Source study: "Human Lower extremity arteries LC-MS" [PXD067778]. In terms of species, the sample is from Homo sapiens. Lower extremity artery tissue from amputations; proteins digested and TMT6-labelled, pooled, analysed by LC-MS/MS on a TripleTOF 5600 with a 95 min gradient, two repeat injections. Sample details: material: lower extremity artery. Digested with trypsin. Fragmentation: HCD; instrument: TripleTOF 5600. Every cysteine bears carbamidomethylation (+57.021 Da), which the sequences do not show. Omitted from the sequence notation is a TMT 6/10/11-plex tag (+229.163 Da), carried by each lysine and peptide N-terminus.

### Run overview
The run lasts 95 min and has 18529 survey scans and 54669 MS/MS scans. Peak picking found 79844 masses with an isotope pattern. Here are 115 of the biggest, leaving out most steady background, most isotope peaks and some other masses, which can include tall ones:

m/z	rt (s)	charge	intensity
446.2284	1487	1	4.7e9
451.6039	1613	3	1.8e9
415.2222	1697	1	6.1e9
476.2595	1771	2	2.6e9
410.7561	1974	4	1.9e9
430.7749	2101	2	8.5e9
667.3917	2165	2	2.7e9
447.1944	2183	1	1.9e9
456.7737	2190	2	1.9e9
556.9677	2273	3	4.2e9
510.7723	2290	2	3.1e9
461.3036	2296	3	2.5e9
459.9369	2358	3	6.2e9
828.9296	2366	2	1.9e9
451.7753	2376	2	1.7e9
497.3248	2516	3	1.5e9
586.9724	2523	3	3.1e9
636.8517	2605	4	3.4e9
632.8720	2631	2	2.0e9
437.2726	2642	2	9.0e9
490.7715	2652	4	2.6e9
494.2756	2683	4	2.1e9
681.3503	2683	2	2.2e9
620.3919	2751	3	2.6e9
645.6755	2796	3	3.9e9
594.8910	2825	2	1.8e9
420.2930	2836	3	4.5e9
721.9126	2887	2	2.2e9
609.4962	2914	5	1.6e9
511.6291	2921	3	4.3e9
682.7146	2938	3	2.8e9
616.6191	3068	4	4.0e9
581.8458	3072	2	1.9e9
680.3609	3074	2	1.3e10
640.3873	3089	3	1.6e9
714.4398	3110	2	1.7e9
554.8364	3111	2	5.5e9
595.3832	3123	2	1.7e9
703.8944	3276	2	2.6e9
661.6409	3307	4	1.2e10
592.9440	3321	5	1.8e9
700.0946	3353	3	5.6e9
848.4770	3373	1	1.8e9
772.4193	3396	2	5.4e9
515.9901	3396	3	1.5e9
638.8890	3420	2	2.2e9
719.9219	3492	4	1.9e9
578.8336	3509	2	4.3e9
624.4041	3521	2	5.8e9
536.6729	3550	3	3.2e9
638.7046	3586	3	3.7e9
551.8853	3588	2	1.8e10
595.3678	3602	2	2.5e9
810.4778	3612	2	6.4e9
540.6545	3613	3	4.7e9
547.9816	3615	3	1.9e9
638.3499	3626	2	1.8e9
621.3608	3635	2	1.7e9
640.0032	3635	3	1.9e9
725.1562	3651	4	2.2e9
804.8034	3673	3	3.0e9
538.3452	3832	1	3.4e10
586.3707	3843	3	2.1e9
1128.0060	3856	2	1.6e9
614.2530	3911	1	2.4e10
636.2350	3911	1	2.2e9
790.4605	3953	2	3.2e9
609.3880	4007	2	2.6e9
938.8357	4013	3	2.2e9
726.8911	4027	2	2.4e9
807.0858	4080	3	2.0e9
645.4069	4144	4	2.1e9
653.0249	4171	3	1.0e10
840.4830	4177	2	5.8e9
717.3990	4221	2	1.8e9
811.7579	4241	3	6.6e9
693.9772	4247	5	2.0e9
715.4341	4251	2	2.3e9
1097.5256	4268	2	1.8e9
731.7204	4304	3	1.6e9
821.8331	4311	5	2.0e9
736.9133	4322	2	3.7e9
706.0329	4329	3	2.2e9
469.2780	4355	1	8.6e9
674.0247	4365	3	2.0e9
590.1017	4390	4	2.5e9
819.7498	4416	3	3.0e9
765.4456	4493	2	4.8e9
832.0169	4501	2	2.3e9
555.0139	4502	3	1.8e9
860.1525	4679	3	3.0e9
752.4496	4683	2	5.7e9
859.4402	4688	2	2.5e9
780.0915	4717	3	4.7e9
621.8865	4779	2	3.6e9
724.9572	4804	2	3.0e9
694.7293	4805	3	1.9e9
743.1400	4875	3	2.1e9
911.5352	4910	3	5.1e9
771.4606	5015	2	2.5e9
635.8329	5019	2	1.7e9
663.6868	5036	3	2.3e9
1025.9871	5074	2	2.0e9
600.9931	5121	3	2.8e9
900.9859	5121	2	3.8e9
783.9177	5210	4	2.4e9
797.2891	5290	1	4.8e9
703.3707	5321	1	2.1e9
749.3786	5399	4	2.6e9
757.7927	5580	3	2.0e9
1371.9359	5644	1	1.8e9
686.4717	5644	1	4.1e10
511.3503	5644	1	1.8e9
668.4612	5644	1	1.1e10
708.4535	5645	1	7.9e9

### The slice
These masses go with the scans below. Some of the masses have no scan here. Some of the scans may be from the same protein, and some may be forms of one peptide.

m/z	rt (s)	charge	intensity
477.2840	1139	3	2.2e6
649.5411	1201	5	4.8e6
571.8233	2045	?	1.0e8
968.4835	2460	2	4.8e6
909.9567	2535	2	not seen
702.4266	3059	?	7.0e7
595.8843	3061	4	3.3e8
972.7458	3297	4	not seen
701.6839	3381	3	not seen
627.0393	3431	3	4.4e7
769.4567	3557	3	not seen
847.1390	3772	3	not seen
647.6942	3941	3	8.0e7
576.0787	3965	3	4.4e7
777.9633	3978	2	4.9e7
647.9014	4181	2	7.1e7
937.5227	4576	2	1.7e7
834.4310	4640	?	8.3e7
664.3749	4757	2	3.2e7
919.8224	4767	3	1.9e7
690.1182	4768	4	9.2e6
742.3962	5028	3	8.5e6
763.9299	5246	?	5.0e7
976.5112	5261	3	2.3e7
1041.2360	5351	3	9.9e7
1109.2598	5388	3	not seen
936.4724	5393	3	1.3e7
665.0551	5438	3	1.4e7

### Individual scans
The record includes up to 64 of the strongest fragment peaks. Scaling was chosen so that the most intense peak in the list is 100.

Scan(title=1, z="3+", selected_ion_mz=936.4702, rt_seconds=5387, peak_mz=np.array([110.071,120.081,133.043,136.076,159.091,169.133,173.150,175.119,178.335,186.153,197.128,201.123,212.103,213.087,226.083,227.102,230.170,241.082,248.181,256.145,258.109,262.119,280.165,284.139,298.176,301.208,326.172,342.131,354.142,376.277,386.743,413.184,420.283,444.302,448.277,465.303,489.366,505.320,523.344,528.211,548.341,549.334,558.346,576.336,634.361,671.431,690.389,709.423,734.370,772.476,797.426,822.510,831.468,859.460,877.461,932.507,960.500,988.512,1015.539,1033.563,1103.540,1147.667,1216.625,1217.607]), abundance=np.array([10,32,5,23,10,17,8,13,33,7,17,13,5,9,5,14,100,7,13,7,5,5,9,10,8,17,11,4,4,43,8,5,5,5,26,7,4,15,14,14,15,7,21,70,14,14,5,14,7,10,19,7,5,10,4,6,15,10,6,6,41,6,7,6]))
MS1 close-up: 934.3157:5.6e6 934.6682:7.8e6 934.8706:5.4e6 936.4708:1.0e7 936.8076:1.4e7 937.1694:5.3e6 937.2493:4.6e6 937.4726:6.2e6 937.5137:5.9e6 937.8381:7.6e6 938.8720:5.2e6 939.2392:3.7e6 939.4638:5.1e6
What each peak is: 376.28 (y1 +K); 505.32 (y2 +E); 634.36 (y3 +E); 797.43 (y4 +Y); 301.21 (b1 +A); 448.28 (b2 +F); 576.34 (b3 +Q); 988.51 (b6 +PWE); 1103.54 (b7 +D); 1216.63 (b8 +I); 420.28 (a2); 548.34 (a3); 256.15 (internal PW-CO); 258.11 (internal QE); 262.12 (internal NF); 284.14 (internal PW); 413.18 (internal PWE); 528.21 (internal PWED); 120.08 (immonium F); 136.08 (immonium Y); 159.09 (immonium W); 230.17 (cleaved tag)
Best match: AFQPWEDIQENFLYYEEK (99%)
From: C->U-editing enzyme APOBEC-2 (APOBEC2, Q9Y235)

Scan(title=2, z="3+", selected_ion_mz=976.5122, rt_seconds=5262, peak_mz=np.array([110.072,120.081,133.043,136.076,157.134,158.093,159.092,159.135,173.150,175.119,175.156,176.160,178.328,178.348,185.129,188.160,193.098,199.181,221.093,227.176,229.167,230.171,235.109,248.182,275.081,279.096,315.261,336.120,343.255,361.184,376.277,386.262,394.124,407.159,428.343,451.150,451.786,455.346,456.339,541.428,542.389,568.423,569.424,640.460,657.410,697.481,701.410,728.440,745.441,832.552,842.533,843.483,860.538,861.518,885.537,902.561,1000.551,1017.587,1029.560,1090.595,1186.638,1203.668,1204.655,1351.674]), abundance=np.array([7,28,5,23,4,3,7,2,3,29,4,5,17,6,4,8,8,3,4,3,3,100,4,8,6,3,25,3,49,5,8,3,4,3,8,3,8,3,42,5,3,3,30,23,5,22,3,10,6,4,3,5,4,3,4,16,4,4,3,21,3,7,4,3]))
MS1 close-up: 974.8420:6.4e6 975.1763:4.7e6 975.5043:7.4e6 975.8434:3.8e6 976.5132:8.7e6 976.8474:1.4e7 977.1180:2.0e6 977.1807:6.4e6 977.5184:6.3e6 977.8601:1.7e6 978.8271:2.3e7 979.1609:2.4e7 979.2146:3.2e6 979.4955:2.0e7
What each peak is: 175.12 (y1 +R); 361.18 (y3 +AD); 902.56 (y6 +ALK); 451.79 (y6(2+)); 1017.59 (y7 +D); 1203.67 (y8 +W); 343.26 (b1 +L); 456.34 (b2 +L); 569.42 (b3 +L); 640.46 (b4 +A); 697.48 (b5 +G); 860.54 (b6 +Y); 1090.60 (b8 +DD); 158.09 (y1-NH3); 701.41 (y4-NH3); 885.54 (y6-NH3); 1000.55 (y7-NH3); 1186.64 (y8-NH3); 842.53 (b6-H2O); 315.26 (a1); 428.34 (a2); 541.43 (a3); 832.55 (a6); 157.13 (internal LA-CO); 185.13 (internal LA); 193.10 (internal GY-CO); 199.18 (internal LL-CO); 221.09 (internal GY); 227.18 (internal LL); 275.08 (internal NC); 279.10 (internal YD); 336.12 (internal GYD); 394.12 (internal YDD); 407.16 (internal AGYD); 451.15 (internal GYDD); 542.39 (internal ALK); 657.41 (internal DALK); 120.08 (immonium F); 133.04 (immonium C(cam)); 136.08 (immonium Y); 159.09 (immonium W); 230.17 (cleaved tag)
Best match: LLLAGYDDFNCNVWDALKADR (99%)
From: Guanine nucleotide-binding protein G(I)/G(S)/G(T) subunit beta-1 (GNB1, P62873)

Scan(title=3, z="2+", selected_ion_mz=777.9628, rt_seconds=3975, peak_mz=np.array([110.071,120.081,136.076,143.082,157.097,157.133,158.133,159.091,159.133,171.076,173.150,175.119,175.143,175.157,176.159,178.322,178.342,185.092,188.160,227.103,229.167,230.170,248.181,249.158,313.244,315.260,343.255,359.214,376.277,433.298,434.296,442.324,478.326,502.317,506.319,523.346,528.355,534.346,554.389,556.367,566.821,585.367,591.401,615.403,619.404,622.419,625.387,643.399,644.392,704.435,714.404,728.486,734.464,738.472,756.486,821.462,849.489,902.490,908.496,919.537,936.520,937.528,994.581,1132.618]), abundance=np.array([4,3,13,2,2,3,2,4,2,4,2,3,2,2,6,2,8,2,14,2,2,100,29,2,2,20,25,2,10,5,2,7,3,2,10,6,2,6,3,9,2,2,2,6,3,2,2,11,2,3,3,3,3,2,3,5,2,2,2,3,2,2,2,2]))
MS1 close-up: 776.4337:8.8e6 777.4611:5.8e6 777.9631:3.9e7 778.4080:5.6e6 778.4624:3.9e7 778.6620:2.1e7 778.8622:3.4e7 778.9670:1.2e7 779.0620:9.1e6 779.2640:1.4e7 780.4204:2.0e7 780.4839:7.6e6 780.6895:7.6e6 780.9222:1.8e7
What each peak is: 376.28 (y1 +K); 433.30 (y2 +G); 534.35 (y3 +T); 734.46 (y5 +SL); 849.49 (y6 +D); 936.52 (y7 +S); 343.26 (b1 +I); 506.32 (b2 +Y); 619.40 (b3 +L); 821.46 (b5 +SD); 908.50 (b6 +S); 315.26 (a1); 478.33 (a2); 136.08 (immonium Y); 230.17 (cleaved tag); 937.53 (y7 M+1)
Best match: IYLSDSLTGK (99%)
From: Target of Nesh-SH3 (ABI3BP, Q7Z7G0)

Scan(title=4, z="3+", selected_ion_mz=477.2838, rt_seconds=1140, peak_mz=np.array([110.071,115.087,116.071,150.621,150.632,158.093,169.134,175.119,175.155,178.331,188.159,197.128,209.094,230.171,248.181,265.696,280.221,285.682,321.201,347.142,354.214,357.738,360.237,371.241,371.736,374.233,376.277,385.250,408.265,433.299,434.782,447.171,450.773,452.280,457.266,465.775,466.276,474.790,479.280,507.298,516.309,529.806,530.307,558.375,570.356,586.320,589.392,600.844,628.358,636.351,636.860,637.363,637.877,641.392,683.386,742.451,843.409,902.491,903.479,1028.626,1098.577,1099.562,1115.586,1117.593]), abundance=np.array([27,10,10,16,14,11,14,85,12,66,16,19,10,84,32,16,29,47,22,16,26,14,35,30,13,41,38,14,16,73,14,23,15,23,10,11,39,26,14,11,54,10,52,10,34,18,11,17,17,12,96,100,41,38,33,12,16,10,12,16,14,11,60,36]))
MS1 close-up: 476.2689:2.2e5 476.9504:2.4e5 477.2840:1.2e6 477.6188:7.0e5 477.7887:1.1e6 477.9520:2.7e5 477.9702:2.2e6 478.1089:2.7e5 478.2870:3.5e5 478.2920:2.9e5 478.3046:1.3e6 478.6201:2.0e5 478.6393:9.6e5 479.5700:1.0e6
What each peak is: 175.12 (y1 +R); 371.24 (y3 +PV); 586.32 (y5 +SQ); 683.39 (y6 +P); 843.41 (y7 +C); 374.23 (b2(2+) +KC); 466.28 (b4(2+) +PS); 530.31 (b5(2+) +Q); 628.36 (b7(2+) +PV); 158.09 (y1-NH3); 354.21 (y3-NH3); 457.27 (b4-H2O(2+)); 230.17 (cleaved tag)
Best match: KCPSQPVR (99%)
From: Procollagen C-endopeptidase enhancer 1 (PCOLCE, Q15113)

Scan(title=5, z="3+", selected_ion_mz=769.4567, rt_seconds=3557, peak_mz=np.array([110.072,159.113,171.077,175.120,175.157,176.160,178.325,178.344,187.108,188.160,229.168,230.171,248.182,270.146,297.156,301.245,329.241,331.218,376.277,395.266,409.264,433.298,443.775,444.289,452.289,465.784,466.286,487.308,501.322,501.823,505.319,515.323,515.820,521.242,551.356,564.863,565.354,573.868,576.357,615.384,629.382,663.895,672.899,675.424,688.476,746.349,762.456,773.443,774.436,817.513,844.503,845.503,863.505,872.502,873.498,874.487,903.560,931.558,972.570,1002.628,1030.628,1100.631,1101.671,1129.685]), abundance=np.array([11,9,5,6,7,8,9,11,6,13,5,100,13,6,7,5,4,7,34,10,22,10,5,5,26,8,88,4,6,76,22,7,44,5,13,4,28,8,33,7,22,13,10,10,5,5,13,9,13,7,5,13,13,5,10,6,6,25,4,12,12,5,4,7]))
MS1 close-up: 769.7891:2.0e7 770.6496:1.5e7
What each peak is: 376.28 (y1 +K); 505.32 (y2 +E); 576.36 (y3 +A); 675.42 (y4 +V); 762.46 (y5 +S); 863.51 (y6 +T); 331.22 (b1 +T); 688.48 (b2 +K); 817.51 (b3 +E); 409.26 (b3(2+)); 931.56 (b4 +N); 466.29 (b4(2+)); 1030.63 (b5 +V); 515.82 (b5(2+)); 565.35 (b6(2+) +V); 629.38 (b7(2+) +Q); 672.90 (b8(2+) +S); 487.31 (y2-H2O); 663.90 (b8-H2O(2+)); 159.11 (internal SV-CO); 187.11 (internal SV); 230.17 (cleaved tag)
Best match: TKENVVQSVTSVAEK (99%)
From: Gamma-synuclein (SNCG, O76070)

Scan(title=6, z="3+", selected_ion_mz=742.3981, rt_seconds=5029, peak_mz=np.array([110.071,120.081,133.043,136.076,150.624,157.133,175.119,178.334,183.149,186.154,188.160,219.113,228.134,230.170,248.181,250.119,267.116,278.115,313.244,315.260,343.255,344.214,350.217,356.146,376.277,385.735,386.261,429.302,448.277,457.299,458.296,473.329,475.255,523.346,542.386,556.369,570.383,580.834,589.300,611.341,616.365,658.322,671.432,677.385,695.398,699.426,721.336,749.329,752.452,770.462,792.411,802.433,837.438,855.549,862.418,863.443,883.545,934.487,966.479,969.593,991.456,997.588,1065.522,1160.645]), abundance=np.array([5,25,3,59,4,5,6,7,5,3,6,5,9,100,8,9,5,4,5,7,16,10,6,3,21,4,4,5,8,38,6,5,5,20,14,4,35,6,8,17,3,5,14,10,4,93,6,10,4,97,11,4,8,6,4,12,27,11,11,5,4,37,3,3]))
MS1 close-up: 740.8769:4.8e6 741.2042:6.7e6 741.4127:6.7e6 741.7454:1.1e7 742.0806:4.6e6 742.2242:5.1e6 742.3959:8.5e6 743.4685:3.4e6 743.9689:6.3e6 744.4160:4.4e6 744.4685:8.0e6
What each peak is: 376.28 (y1 +K); 523.35 (y2 +F); 695.40 (y4 +GD); 792.41 (y5 +D[-18.0106]); 863.44 (y6 +A); 934.49 (y7 +A); 1065.52 (y8 +M); 343.26 (b1 +L); 457.30 (b2 +N); 570.38 (b3 +L); 699.43 (b4 +E); 770.46 (b5 +A); 883.55 (b6 +I); 997.59 (b7 +N); 1160.65 (b8 +Y); 677.39 (y4-H2O); 752.45 (b5-H2O); 315.26 (a1); 429.30 (a2); 542.39 (a3); 671.43 (a4); 855.55 (a6); 969.59 (a7); 228.13 (internal NL); 250.12 (internal NY-CO); 278.12 (internal NY); 120.08 (immonium F); 136.08 (immonium Y); 230.17 (cleaved tag)
Best match: LNLEAINYMAAD[-18.0106]GDFK (70%); or LNLEAINYMAADGD[-18.0106]FK (20%)
These differ only in where the modification sits.
From: Galectin-1 (LGALS1, P09382)

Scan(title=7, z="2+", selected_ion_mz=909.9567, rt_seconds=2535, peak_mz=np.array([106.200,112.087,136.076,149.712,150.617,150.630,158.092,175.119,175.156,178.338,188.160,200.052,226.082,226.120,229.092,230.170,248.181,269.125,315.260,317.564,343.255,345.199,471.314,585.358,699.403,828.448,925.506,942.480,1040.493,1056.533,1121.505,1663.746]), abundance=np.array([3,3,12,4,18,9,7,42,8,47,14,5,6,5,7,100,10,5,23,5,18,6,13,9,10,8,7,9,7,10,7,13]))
What each peak is: 175.12 (y1 +R); 343.26 (b1 +L); 471.31 (b2 +Q); 585.36 (b3 +N); 699.40 (b4 +N); 828.45 (b5 +E); 942.48 (b6 +N); 1056.53 (b7 +N); 158.09 (y1-NH3); 315.26 (a1); 112.09 (immonium R-NH3); 230.17 (cleaved tag)
Best match: LQNNENNISCVER (99%)
From: Complement factor H-related protein 1 (CFHR1, Q03591) (or a close relative)

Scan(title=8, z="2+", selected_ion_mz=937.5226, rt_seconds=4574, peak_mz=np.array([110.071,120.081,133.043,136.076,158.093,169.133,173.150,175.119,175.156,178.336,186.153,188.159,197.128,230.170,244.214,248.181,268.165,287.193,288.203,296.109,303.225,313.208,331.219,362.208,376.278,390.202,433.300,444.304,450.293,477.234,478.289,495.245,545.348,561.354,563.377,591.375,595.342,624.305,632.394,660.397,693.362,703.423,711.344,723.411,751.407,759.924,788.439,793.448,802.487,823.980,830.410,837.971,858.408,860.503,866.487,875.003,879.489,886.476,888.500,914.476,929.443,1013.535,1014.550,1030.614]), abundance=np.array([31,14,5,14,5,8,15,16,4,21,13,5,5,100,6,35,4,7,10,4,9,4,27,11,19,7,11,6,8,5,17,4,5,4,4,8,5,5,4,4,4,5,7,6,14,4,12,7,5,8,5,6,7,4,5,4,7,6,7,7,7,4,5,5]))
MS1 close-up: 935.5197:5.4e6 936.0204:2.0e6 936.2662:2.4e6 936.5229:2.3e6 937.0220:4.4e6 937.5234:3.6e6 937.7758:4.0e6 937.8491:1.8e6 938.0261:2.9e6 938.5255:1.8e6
What each peak is: 376.28 (y1 +K); 433.30 (y2 +G); 561.35 (y3 +Q); 632.39 (y4 +A); 860.50 (y6 +VE); 331.22 (b1 +T); 478.29 (b2 +F); 591.38 (b3 +L); 751.41 (b4 +C); 914.48 (b5 +Y); 1013.54 (b6 +V); 303.23 (a1); 450.29 (a2); 563.38 (a3); 723.41 (a4); 886.48 (a5); 362.21 (internal YVV); 120.08 (immonium F); 133.04 (immonium C(cam)); 136.08 (immonium Y); 230.17 (cleaved tag)
Best match: TFLCYVVEAQGK selected as M+1 (99%)
From: C->U-editing enzyme APOBEC-2 (APOBEC2, Q9Y235)

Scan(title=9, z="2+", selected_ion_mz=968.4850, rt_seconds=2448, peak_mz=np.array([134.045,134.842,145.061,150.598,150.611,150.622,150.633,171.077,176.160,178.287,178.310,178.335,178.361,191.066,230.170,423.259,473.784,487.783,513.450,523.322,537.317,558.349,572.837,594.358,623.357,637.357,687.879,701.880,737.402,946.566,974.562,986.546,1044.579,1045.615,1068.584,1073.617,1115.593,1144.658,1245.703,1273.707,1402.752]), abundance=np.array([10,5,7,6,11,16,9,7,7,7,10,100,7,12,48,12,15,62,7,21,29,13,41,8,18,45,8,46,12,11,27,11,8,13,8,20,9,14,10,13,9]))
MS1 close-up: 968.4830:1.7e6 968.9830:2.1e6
What each peak is: 134.05 (y1 +D); 191.07 (y2 +G); 974.56 (b4); 1073.62 (b5 +V); 1144.66 (b6 +A); 1273.71 (b7 +E); 637.36 (b7(2+)); 1402.75 (b8 +E); 701.88 (b8(2+)); 737.40 (b9(2+) +A); 946.57 (a4); 230.17 (cleaved tag)
Best match: EKEEVAEEAQSGGD (99%)
From: Gamma-synuclein (SNCG, O76070)

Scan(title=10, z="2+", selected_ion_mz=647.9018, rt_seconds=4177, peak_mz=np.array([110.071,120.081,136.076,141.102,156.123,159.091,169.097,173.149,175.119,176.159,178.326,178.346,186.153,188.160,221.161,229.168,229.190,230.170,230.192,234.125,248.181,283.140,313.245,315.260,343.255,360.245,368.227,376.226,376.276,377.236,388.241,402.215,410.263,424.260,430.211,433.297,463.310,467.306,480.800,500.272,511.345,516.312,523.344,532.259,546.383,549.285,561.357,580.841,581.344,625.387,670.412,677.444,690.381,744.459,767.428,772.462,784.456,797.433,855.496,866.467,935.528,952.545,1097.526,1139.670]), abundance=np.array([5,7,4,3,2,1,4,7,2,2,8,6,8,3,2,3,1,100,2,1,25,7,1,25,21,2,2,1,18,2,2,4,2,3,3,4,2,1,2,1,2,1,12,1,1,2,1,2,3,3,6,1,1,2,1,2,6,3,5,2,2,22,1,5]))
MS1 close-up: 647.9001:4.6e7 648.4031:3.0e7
What each peak is: 376.28 (y1 +K); 523.34 (y2 +F); 670.41 (y3 +F); 784.46 (y4 +N); 855.50 (y5 +A); 952.55 (y6 +P); 343.26 (b1 +L); 511.35 (b3 +PA); 625.39 (b4 +N); 772.46 (b5 +F); 767.43 (y4-NH3); 935.53 (y6-NH3); 315.26 (a1); 744.46 (a5); 283.14 (internal PAN); 430.21 (internal PANF); 120.08 (immonium F); 230.17 (cleaved tag)
Best match: LPANFFK (99%)
From: C->U-editing enzyme APOBEC-2 (APOBEC2, Q9Y235)

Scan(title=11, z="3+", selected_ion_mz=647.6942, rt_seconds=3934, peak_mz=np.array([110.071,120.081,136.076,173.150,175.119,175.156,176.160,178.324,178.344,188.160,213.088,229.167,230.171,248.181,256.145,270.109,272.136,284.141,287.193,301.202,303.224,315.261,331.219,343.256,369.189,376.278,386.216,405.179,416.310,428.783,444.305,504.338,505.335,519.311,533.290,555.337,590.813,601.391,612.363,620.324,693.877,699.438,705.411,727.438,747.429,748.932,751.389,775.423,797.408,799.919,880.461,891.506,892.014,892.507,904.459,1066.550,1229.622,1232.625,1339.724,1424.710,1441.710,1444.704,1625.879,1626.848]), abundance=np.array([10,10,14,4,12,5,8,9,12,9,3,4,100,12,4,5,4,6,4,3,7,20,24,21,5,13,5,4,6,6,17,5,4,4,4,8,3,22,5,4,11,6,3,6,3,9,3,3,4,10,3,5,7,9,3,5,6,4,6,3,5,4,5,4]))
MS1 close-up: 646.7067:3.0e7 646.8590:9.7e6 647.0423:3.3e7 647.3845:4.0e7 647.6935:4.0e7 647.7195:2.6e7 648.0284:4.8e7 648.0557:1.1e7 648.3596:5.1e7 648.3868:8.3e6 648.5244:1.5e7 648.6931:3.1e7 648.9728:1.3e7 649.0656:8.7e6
What each peak is: 175.12 (y1 +R); 386.22 (y3 +PN); 533.29 (y4 +F); 519.31 (y6(2+) +FK); 693.88 (y9(2+) +GYE); 751.39 (y10(2+) +D); 799.92 (y11(2+) +P); 343.26 (b1 +L); 555.34 (b3 +PD); 612.36 (b4 +G); 775.42 (b5 +Y); 904.46 (b6 +E); 272.14 (y2-NH3); 369.19 (y3-NH3); 315.26 (a1); 747.43 (a5); 270.11 (internal PDG); 120.08 (immonium F); 136.08 (immonium Y); 230.17 (cleaved tag)
Best match: LPDGYEFKFPNR (99%)
From: Galectin-1 (LGALS1, P09382)

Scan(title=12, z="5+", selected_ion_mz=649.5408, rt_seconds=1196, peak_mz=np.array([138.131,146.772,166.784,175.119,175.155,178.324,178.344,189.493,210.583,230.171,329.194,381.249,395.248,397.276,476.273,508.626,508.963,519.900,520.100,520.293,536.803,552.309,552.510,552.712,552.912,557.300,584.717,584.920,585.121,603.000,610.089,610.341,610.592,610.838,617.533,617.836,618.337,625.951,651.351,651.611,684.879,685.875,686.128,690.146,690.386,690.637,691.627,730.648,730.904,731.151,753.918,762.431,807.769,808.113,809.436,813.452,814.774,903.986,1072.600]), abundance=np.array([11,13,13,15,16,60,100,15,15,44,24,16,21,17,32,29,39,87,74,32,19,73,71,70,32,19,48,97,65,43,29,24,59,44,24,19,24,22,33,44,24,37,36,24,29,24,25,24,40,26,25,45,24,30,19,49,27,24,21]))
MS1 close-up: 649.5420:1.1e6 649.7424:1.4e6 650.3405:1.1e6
What each peak is: none
Best match: no confident match

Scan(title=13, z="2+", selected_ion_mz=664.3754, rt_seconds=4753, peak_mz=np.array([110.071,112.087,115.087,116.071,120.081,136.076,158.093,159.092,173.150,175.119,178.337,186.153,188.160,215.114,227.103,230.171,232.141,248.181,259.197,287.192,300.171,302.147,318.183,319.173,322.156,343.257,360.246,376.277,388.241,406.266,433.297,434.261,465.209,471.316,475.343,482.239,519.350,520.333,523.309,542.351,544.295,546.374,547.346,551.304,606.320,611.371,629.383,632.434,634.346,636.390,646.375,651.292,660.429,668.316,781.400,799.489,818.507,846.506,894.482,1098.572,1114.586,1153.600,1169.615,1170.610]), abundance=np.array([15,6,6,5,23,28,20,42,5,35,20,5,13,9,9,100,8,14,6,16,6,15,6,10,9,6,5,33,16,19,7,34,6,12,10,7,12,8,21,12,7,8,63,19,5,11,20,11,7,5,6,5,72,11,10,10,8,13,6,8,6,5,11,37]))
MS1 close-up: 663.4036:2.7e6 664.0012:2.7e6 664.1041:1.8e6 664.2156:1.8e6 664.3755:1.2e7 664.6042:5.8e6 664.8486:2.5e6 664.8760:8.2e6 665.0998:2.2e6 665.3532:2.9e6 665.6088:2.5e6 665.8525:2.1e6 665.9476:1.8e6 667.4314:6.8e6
What each peak is: 175.12 (y1 +R); 232.14 (y2 +G); 319.17 (y3 +S); 482.24 (y4 +Y); 668.32 (y5 +W); 781.40 (y6 +L); 894.48 (y7 +L); 287.19 (b1 +G); 434.26 (b2 +F); 547.35 (b3 +L); 660.43 (b4 +L); 846.51 (b5 +W); 158.09 (y1-NH3); 215.11 (y2-NH3); 302.15 (y3-NH3); 465.21 (y4-NH3); 651.29 (y5-NH3); 259.20 (a1); 406.27 (a2); 519.35 (a3); 632.43 (a4); 300.17 (internal LW); 112.09 (immonium R-NH3); 120.08 (immonium F); 136.08 (immonium Y); 159.09 (immonium W); 230.17 (cleaved tag)
Best match: GFLLWYSGR (99%)
From: Procollagen C-endopeptidase enhancer 1 (PCOLCE, Q15113)

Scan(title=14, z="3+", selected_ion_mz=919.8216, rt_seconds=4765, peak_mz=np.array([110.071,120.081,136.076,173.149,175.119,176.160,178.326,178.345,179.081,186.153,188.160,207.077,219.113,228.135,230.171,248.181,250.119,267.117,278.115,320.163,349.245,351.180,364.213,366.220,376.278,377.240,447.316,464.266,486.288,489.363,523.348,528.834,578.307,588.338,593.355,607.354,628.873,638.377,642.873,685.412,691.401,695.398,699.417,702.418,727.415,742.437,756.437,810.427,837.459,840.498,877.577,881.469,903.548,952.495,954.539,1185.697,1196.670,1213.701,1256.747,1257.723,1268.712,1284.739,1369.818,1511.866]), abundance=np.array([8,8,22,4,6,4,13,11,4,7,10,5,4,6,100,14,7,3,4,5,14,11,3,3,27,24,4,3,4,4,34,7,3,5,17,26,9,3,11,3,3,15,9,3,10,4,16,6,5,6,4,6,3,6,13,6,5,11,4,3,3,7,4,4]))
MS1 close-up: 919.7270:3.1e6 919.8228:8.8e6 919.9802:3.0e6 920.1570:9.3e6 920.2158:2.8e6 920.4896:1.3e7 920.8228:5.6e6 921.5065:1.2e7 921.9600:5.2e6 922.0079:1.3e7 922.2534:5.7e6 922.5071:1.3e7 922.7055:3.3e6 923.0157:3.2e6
What each peak is: 376.28 (y1 +K); 523.35 (y2 +F); 638.38 (y3 +D); 695.40 (y4 +G); 810.43 (y5 +D); 881.47 (y6 +A); 952.50 (y7 +A); 377.24 (b1 +F); 588.34 (b3 +PN); 486.29 (b6(2+) +RLN); 1213.70 (b8 +LE); 607.35 (b8(2+)); 1284.74 (b9 +A); 642.87 (b9(2+)); 699.42 (b10(2+) +I); 1511.87 (b11 +N); 756.44 (b11(2+)); 727.42 (b4-NH3); 364.21 (b4-NH3(2+)); 840.50 (b5-NH3); 954.54 (b6-NH3); 1196.67 (b8-NH3); 349.25 (a1); 1185.70 (a8); 1256.75 (a9); 228.14 (internal LN); 250.12 (internal NY-CO); 278.12 (internal NY); 120.08 (immonium F); 136.08 (immonium Y); 230.17 (cleaved tag)
Best match: FPNRLNLEAINYMAADGDFK (99%)
From: Galectin-1 (LGALS1, P09382)

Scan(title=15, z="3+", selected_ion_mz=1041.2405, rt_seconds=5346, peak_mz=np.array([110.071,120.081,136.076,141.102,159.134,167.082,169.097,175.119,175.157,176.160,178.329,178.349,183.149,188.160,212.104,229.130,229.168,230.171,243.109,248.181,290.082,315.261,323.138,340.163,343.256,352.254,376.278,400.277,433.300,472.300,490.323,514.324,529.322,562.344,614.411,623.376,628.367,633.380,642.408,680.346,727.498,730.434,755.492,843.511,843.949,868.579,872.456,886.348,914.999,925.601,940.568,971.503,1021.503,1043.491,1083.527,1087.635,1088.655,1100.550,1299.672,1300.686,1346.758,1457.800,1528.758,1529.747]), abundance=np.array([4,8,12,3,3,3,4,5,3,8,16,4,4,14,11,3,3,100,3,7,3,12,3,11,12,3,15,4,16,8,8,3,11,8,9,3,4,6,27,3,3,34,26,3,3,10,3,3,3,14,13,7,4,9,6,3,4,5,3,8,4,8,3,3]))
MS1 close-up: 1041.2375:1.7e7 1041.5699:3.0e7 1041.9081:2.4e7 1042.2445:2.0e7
What each peak is: 376.28 (y1 +K); 433.30 (y2 +G); 562.34 (y3 +E); 633.38 (y4 +A); 730.43 (y5 +P); 843.51 (y6 +L); 940.57 (y7 +P); 1087.64 (y8 +F); 343.26 (b1 +L); 472.30 (b2 +E); 529.32 (b3 +G); 642.41 (b4 +L); 755.49 (b5 +L); 868.58 (b6 +L); 925.60 (b7 +G); 1088.66 (b8 +Y); 1346.76 (b11 +GSN); 315.26 (a1); 614.41 (a4); 727.50 (a5); 141.10 (internal PA-CO); 169.10 (internal PA); 212.10 (internal PN); 243.11 (internal NQ); 340.16 (internal PNQ); 120.08 (immonium F); 136.08 (immonium Y); 230.17 (cleaved tag)
Best match: LEGLLLGYGSNVSPNQYFPLPAEGK (99%)
From: Target of Nesh-SH3 (ABI3BP, Q7Z7G0)

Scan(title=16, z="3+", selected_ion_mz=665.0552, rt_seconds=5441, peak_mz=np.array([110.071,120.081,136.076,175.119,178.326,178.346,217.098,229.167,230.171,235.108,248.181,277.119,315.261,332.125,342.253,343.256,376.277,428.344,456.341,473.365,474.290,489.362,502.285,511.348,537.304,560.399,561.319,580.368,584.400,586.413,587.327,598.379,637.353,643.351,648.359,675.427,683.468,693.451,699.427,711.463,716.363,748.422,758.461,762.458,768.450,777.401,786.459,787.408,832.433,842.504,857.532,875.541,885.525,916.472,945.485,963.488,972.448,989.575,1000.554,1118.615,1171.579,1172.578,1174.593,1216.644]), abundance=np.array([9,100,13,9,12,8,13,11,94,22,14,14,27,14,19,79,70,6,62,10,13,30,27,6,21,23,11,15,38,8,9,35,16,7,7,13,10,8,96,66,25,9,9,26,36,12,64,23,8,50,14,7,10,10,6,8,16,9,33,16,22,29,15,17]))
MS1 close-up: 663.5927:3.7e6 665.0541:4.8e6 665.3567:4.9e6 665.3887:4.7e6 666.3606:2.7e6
What each peak is: 376.28 (y1 +K); 489.36 (y2 +L); 560.40 (y3 +A); 675.43 (y4 +D); 762.46 (y5 +S); 875.54 (y6 +I); 343.26 (b1 +L); 511.35 (b3 +PA); 598.38 (b4 +S); 711.46 (b5 +L); 842.50 (b6 +M); 989.58 (b7 +F); 1118.62 (b8 +E); 857.53 (y6-H2O); 580.37 (b4-H2O); 693.45 (b5-H2O); 315.26 (a1); 683.47 (a5); 120.08 (immonium F); 230.17 (cleaved tag)
Best match: LPASLMFEISDALK (99%)
From: Target of Nesh-SH3 (ABI3BP, Q7Z7G0)

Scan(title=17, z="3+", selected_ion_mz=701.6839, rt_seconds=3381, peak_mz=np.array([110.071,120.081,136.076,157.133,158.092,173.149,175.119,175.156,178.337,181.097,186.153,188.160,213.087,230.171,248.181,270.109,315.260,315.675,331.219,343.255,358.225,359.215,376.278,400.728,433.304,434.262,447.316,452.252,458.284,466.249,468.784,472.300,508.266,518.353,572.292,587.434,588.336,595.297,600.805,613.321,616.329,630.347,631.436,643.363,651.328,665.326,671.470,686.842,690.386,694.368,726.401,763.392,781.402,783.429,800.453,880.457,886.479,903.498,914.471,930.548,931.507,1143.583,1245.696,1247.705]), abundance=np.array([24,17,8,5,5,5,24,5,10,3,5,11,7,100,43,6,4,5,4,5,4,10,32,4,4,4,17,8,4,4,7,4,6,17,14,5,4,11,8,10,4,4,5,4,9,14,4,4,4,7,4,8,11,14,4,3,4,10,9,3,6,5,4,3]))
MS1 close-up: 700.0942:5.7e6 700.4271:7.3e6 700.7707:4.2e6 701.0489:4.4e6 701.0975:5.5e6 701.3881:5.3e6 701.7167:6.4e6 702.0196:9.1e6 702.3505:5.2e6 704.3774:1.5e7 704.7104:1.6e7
What each peak is: 175.12 (y1 +R); 331.22 (y2 +R); 508.27 (b2 +YD); 595.30 (b3 +S); 694.37 (b4 +V); 781.40 (b5 +S); 880.46 (b6 +V); 158.09 (y1-NH3); 763.39 (b5-H2O); 120.08 (immonium F); 136.08 (immonium Y); 230.17 (cleaved tag)
Best match: YDSVSVFNGAVSDDSRR (90%)
From: Procollagen C-endopeptidase enhancer 1 (PCOLCE, Q15113)

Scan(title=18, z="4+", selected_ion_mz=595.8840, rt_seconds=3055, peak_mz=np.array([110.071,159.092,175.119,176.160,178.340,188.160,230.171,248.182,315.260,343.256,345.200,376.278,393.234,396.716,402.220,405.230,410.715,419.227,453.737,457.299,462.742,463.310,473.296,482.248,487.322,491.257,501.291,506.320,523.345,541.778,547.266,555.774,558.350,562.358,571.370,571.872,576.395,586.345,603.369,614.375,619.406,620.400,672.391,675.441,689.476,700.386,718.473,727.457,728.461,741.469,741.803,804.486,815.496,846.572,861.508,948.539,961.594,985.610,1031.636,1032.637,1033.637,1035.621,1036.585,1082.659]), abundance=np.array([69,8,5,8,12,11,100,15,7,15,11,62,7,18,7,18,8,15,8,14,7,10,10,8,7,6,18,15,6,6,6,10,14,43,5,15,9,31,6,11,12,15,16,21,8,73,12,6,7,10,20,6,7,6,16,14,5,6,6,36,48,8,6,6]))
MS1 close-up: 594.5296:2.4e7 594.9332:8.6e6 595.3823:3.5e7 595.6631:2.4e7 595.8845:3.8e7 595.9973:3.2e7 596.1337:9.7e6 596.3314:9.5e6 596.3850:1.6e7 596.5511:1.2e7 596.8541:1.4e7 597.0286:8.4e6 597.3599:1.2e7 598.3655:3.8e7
What each peak is: 376.28 (y1 +K); 523.35 (y5(2+)); 571.87 (y6(2+) +P); 620.40 (y7(2+) +P); 393.23 (b1 +Y); 506.32 (b2 +L); 619.41 (b3 +I); 718.47 (b4 +V); 487.32 (b6(2+) +VR); 571.37 (b8(2+) +PA); 815.50 (b13-H2O(2+)); 230.17 (cleaved tag)
Best match: YLIVVRPAPPPSQKK (99%)
From: Target of Nesh-SH3 (ABI3BP, Q7Z7G0)
Probably co-isolated: LNENHSGELWK (3+, m/z 595.66): 457.30 (b2); 562.36 (y2); 586.35 (b3); 675.44 (y3); 700.39 (b4); 804.49 (y4); 861.51 (y5); 948.54 (y6)

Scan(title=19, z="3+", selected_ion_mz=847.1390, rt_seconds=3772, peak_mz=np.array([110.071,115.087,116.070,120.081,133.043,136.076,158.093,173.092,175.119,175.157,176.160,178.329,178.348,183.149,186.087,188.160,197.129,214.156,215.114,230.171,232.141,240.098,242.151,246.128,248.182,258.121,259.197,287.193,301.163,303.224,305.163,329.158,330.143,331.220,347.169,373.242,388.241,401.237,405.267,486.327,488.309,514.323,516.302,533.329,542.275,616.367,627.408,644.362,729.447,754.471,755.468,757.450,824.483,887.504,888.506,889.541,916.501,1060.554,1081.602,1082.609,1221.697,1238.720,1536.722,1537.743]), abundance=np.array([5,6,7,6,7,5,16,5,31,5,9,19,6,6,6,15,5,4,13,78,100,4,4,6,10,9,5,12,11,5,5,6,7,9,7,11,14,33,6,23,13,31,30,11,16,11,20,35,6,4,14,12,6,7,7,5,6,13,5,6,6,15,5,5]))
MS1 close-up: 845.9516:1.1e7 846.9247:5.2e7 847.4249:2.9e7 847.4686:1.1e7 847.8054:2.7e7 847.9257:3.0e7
What each peak is: 175.12 (y1 +R); 542.28 (y4 +GYF); 1238.72 (y8); 331.22 (b1 +T); 388.24 (b2 +G); 516.30 (b3 +Q); 644.36 (b4 +Q); 757.45 (b5 +L); 1060.55 (b8 +TSD); 158.09 (y1-NH3); 305.16 (y2-NH3); 1221.70 (y8-NH3); 303.22 (a1); 488.31 (a3); 616.37 (a4); 729.45 (a5); 754.47 (internal PIKEG); 120.08 (immonium F); 136.08 (immonium Y); 230.17 (cleaved tag)
Best match: TGQQLTSDQLPIKEGYFR (99%)
From: Target of Nesh-SH3 (ABI3BP, Q7Z7G0)

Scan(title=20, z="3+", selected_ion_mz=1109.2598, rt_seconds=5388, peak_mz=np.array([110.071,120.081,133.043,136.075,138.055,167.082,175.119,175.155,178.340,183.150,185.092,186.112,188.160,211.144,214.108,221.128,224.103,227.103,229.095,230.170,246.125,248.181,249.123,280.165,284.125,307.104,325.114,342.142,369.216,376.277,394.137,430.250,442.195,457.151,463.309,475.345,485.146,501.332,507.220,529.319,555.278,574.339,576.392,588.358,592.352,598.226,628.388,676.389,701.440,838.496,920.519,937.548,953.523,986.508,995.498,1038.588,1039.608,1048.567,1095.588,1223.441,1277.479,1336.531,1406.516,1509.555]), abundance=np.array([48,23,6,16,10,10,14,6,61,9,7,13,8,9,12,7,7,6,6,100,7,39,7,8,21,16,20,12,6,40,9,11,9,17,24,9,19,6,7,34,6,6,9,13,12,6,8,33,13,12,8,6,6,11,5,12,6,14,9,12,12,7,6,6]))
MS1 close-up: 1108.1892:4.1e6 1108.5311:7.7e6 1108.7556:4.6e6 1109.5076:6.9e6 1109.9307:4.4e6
What each peak is: 376.28 (y1 +K); 475.35 (y2 +V); 576.39 (y3 +T); 430.25 (b2 +EA); 529.32 (b3 +V); 676.39 (b4 +F); 1048.57 (b7 +PFQ); 120.08 (immonium F); 133.04 (immonium C(cam)); 230.17 (cleaved tag)
Best match: EAVFPFQPGSVAEVCITFDQANLTVK (90%)
From: Galectin-1 (LGALS1, P09382)

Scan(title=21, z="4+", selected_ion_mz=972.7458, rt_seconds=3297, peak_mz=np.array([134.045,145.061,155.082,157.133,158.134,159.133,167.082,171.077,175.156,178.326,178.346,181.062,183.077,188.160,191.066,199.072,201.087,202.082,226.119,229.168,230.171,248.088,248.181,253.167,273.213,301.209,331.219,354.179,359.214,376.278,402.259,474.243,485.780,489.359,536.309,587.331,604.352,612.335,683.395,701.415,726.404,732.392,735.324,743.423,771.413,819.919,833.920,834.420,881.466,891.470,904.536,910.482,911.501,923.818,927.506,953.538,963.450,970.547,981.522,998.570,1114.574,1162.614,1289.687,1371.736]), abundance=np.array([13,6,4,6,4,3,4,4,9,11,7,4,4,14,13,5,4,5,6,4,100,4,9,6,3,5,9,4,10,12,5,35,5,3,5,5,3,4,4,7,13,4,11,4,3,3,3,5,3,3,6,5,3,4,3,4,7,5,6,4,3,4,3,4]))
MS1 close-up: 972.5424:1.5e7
What each peak is: 134.05 (y1 +D); 191.07 (y2 +G); 248.09 (y3 +G); 359.21 (b1 +E); 474.24 (b2 +D); 587.33 (b3 +L); 743.42 (b4 +R); 927.51 (b6 +PS); 612.34 (b9(2+) +APQ); 833.92 (b13(2+)); 726.40 (b4-NH3); 910.48 (b6-NH3); 981.52 (b7-NH3); 331.22 (a1); 202.08 (internal SGG); 354.18 (internal PQQ); 230.17 (cleaved tag); 834.42 (b13(2+) M+1)
Best match: EDLRPSAPQQEGEASKEKEEVAEEAQSGGD (90%)
From: Gamma-synuclein (SNCG, O76070)

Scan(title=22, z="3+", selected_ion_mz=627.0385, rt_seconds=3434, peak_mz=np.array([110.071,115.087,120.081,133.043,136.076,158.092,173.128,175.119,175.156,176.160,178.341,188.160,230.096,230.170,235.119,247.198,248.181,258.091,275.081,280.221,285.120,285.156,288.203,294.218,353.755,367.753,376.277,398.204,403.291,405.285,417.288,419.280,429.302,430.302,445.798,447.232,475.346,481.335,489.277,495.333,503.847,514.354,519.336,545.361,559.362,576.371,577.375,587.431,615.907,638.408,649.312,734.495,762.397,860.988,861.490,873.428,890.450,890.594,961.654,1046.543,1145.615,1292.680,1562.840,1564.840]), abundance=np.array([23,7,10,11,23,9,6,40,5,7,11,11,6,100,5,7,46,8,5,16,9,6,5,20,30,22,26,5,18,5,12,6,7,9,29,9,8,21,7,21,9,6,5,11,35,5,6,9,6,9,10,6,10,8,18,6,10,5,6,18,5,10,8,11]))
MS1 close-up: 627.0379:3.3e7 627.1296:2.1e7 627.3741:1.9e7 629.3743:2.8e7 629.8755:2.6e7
What each peak is: 175.12 (y1 +R); 288.20 (y2 +L); 489.28 (y4 +NS); 649.31 (y5 +C); 762.40 (y6 +L); 890.45 (y7 +Q); 1046.54 (y9 +GV); 1145.62 (y10 +V); 1292.68 (y11 +F); 587.43 (b1 +K); 294.22 (b1(2+)); 734.50 (b2 +F); 367.75 (b2(2+)); 417.29 (b3(2+) +V); 890.59 (b4 +G); 445.80 (b4(2+)); 495.33 (b5(2+) +V); 559.36 (b6(2+) +Q); 615.91 (b7(2+) +L); 158.09 (y1-NH3); 873.43 (y7-NH3); 285.16 (internal GVQ); 120.08 (immonium F); 133.04 (immonium C(cam)); 230.17 (cleaved tag)
Best match: KFVGVQLCNSLR (99%)
From: Target of Nesh-SH3 (ABI3BP, Q7Z7G0)

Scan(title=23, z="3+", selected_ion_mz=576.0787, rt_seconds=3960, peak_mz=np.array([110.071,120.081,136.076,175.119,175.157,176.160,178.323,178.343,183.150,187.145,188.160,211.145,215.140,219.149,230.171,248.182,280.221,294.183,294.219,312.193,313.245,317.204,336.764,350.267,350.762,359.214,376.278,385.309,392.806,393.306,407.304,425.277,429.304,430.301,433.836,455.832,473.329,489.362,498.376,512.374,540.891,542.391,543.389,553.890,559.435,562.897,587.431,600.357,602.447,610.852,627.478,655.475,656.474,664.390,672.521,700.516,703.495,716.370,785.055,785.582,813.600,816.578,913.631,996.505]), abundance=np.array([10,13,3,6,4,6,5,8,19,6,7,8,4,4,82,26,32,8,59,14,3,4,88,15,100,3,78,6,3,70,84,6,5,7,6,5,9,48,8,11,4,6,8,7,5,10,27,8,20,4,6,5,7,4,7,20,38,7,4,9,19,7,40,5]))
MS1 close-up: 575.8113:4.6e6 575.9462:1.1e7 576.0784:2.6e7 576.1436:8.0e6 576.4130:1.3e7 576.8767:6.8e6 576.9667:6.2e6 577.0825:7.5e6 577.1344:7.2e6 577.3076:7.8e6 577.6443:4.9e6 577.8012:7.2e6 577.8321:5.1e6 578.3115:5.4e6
What each peak is: 376.28 (y1 +K); 489.36 (y2 +I); 602.45 (y3 +I); 703.50 (y4 +T); 816.58 (y5 +I); 913.63 (y6 +P); 587.43 (b1 +K); 294.22 (b1(2+)); 700.52 (b2 +L); 350.76 (b2(2+)); 813.60 (b3 +I); 407.30 (b3(2+)); 455.83 (b4(2+) +P); 512.37 (b5(2+) +I); 562.90 (b6(2+) +T); 553.89 (b6-H2O(2+)); 559.44 (a1); 672.52 (a2); 183.15 (internal IP-CO); 187.15 (internal IT-CO); 211.15 (internal IP); 215.14 (internal IT); 294.18 (internal PIT-H2O); 312.19 (internal PIT); 425.28 (internal IPIT); 230.17 (cleaved tag)
Best match: KLIPITIIK (99%)
From: Target of Nesh-SH3 (ABI3BP, Q7Z7G0)

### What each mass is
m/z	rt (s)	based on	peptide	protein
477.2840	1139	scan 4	KCPSQPVR	PCOLCE
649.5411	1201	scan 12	unknown	-
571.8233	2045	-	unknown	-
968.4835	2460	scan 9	EKEEVAEEAQSGGD	SNCG
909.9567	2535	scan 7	LQNNENNISCVER	CFHR1 (or a close relative)
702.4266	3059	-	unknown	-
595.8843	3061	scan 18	YLIVVRPAPPPSQKK	ABI3BP
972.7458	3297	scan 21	EDLRPSAPQQEGEASKEKEEVAEEAQSGGD	SNCG
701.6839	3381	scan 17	YDSVSVFNGAVSDDSRR	PCOLCE
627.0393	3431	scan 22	KFVGVQLCNSLR	ABI3BP
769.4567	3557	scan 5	TKENVVQSVTSVAEK	SNCG
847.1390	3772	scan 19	TGQQLTSDQLPIKEGYFR	ABI3BP
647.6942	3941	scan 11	LPDGYEFKFPNR	LGALS1
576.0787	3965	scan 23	KLIPITIIK	ABI3BP
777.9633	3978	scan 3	IYLSDSLTGK	ABI3BP
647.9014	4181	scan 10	LPANFFK	APOBEC2
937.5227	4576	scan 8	TFLCYVVEAQGK selected as M+1	APOBEC2
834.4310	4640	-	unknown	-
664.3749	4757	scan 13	GFLLWYSGR	PCOLCE
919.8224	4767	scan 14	FPNRLNLEAINYMAADGDFK	LGALS1
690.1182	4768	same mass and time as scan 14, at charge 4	FPNRLNLEAINYMAADGDFK	LGALS1
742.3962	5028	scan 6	LNLEAINYMAAD[-18.0106]GDFK (site uncertain)	LGALS1
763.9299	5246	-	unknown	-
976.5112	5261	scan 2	LLLAGYDDFNCNVWDALKADR	GNB1
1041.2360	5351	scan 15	LEGLLLGYGSNVSPNQYFPLPAEGK	ABI3BP
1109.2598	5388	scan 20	EAVFPFQPGSVAEVCITFDQANLTVK	LGALS1
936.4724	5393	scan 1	AFQPWEDIQENFLYYEEK	APOBEC2
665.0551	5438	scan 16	LPASLMFEISDALK	ABI3BP

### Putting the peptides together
- Scans 1, 8 and 10: 3 peptides of C->U-editing enzyme APOBEC-2 (APOBEC2, Q9Y235). These scans cover residues 47-53, 68-79 and 201-218 of its 224 residues.
- Scans 3, 15, 16, 18, 19, 22 and 23: 7 peptides of Target of Nesh-SH3 (ABI3BP, Q7Z7G0). These scans cover residues 56-80, 92-106, 239-247, 287-300, 968-979, 982-991 and 1017-1034 of its 1068 residues.
- Scans 4, 13 and 17: 3 peptides of Procollagen C-endopeptidase enhancer 1 (PCOLCE, Q15113). These scans cover residues 141-149, 215-231 and 436-443 of its 449 residues.
- Scans 5, 9 and 21: 3 peptides of Gamma-synuclein (SNCG, O76070). These scans cover residues 44-58 and 98-127 of its 127 residues.
- Scans 6, 11, 14 and 20: 4 peptides of Galectin-1 (LGALS1, P09382). These scans cover residues 75-128 of its 135 residues.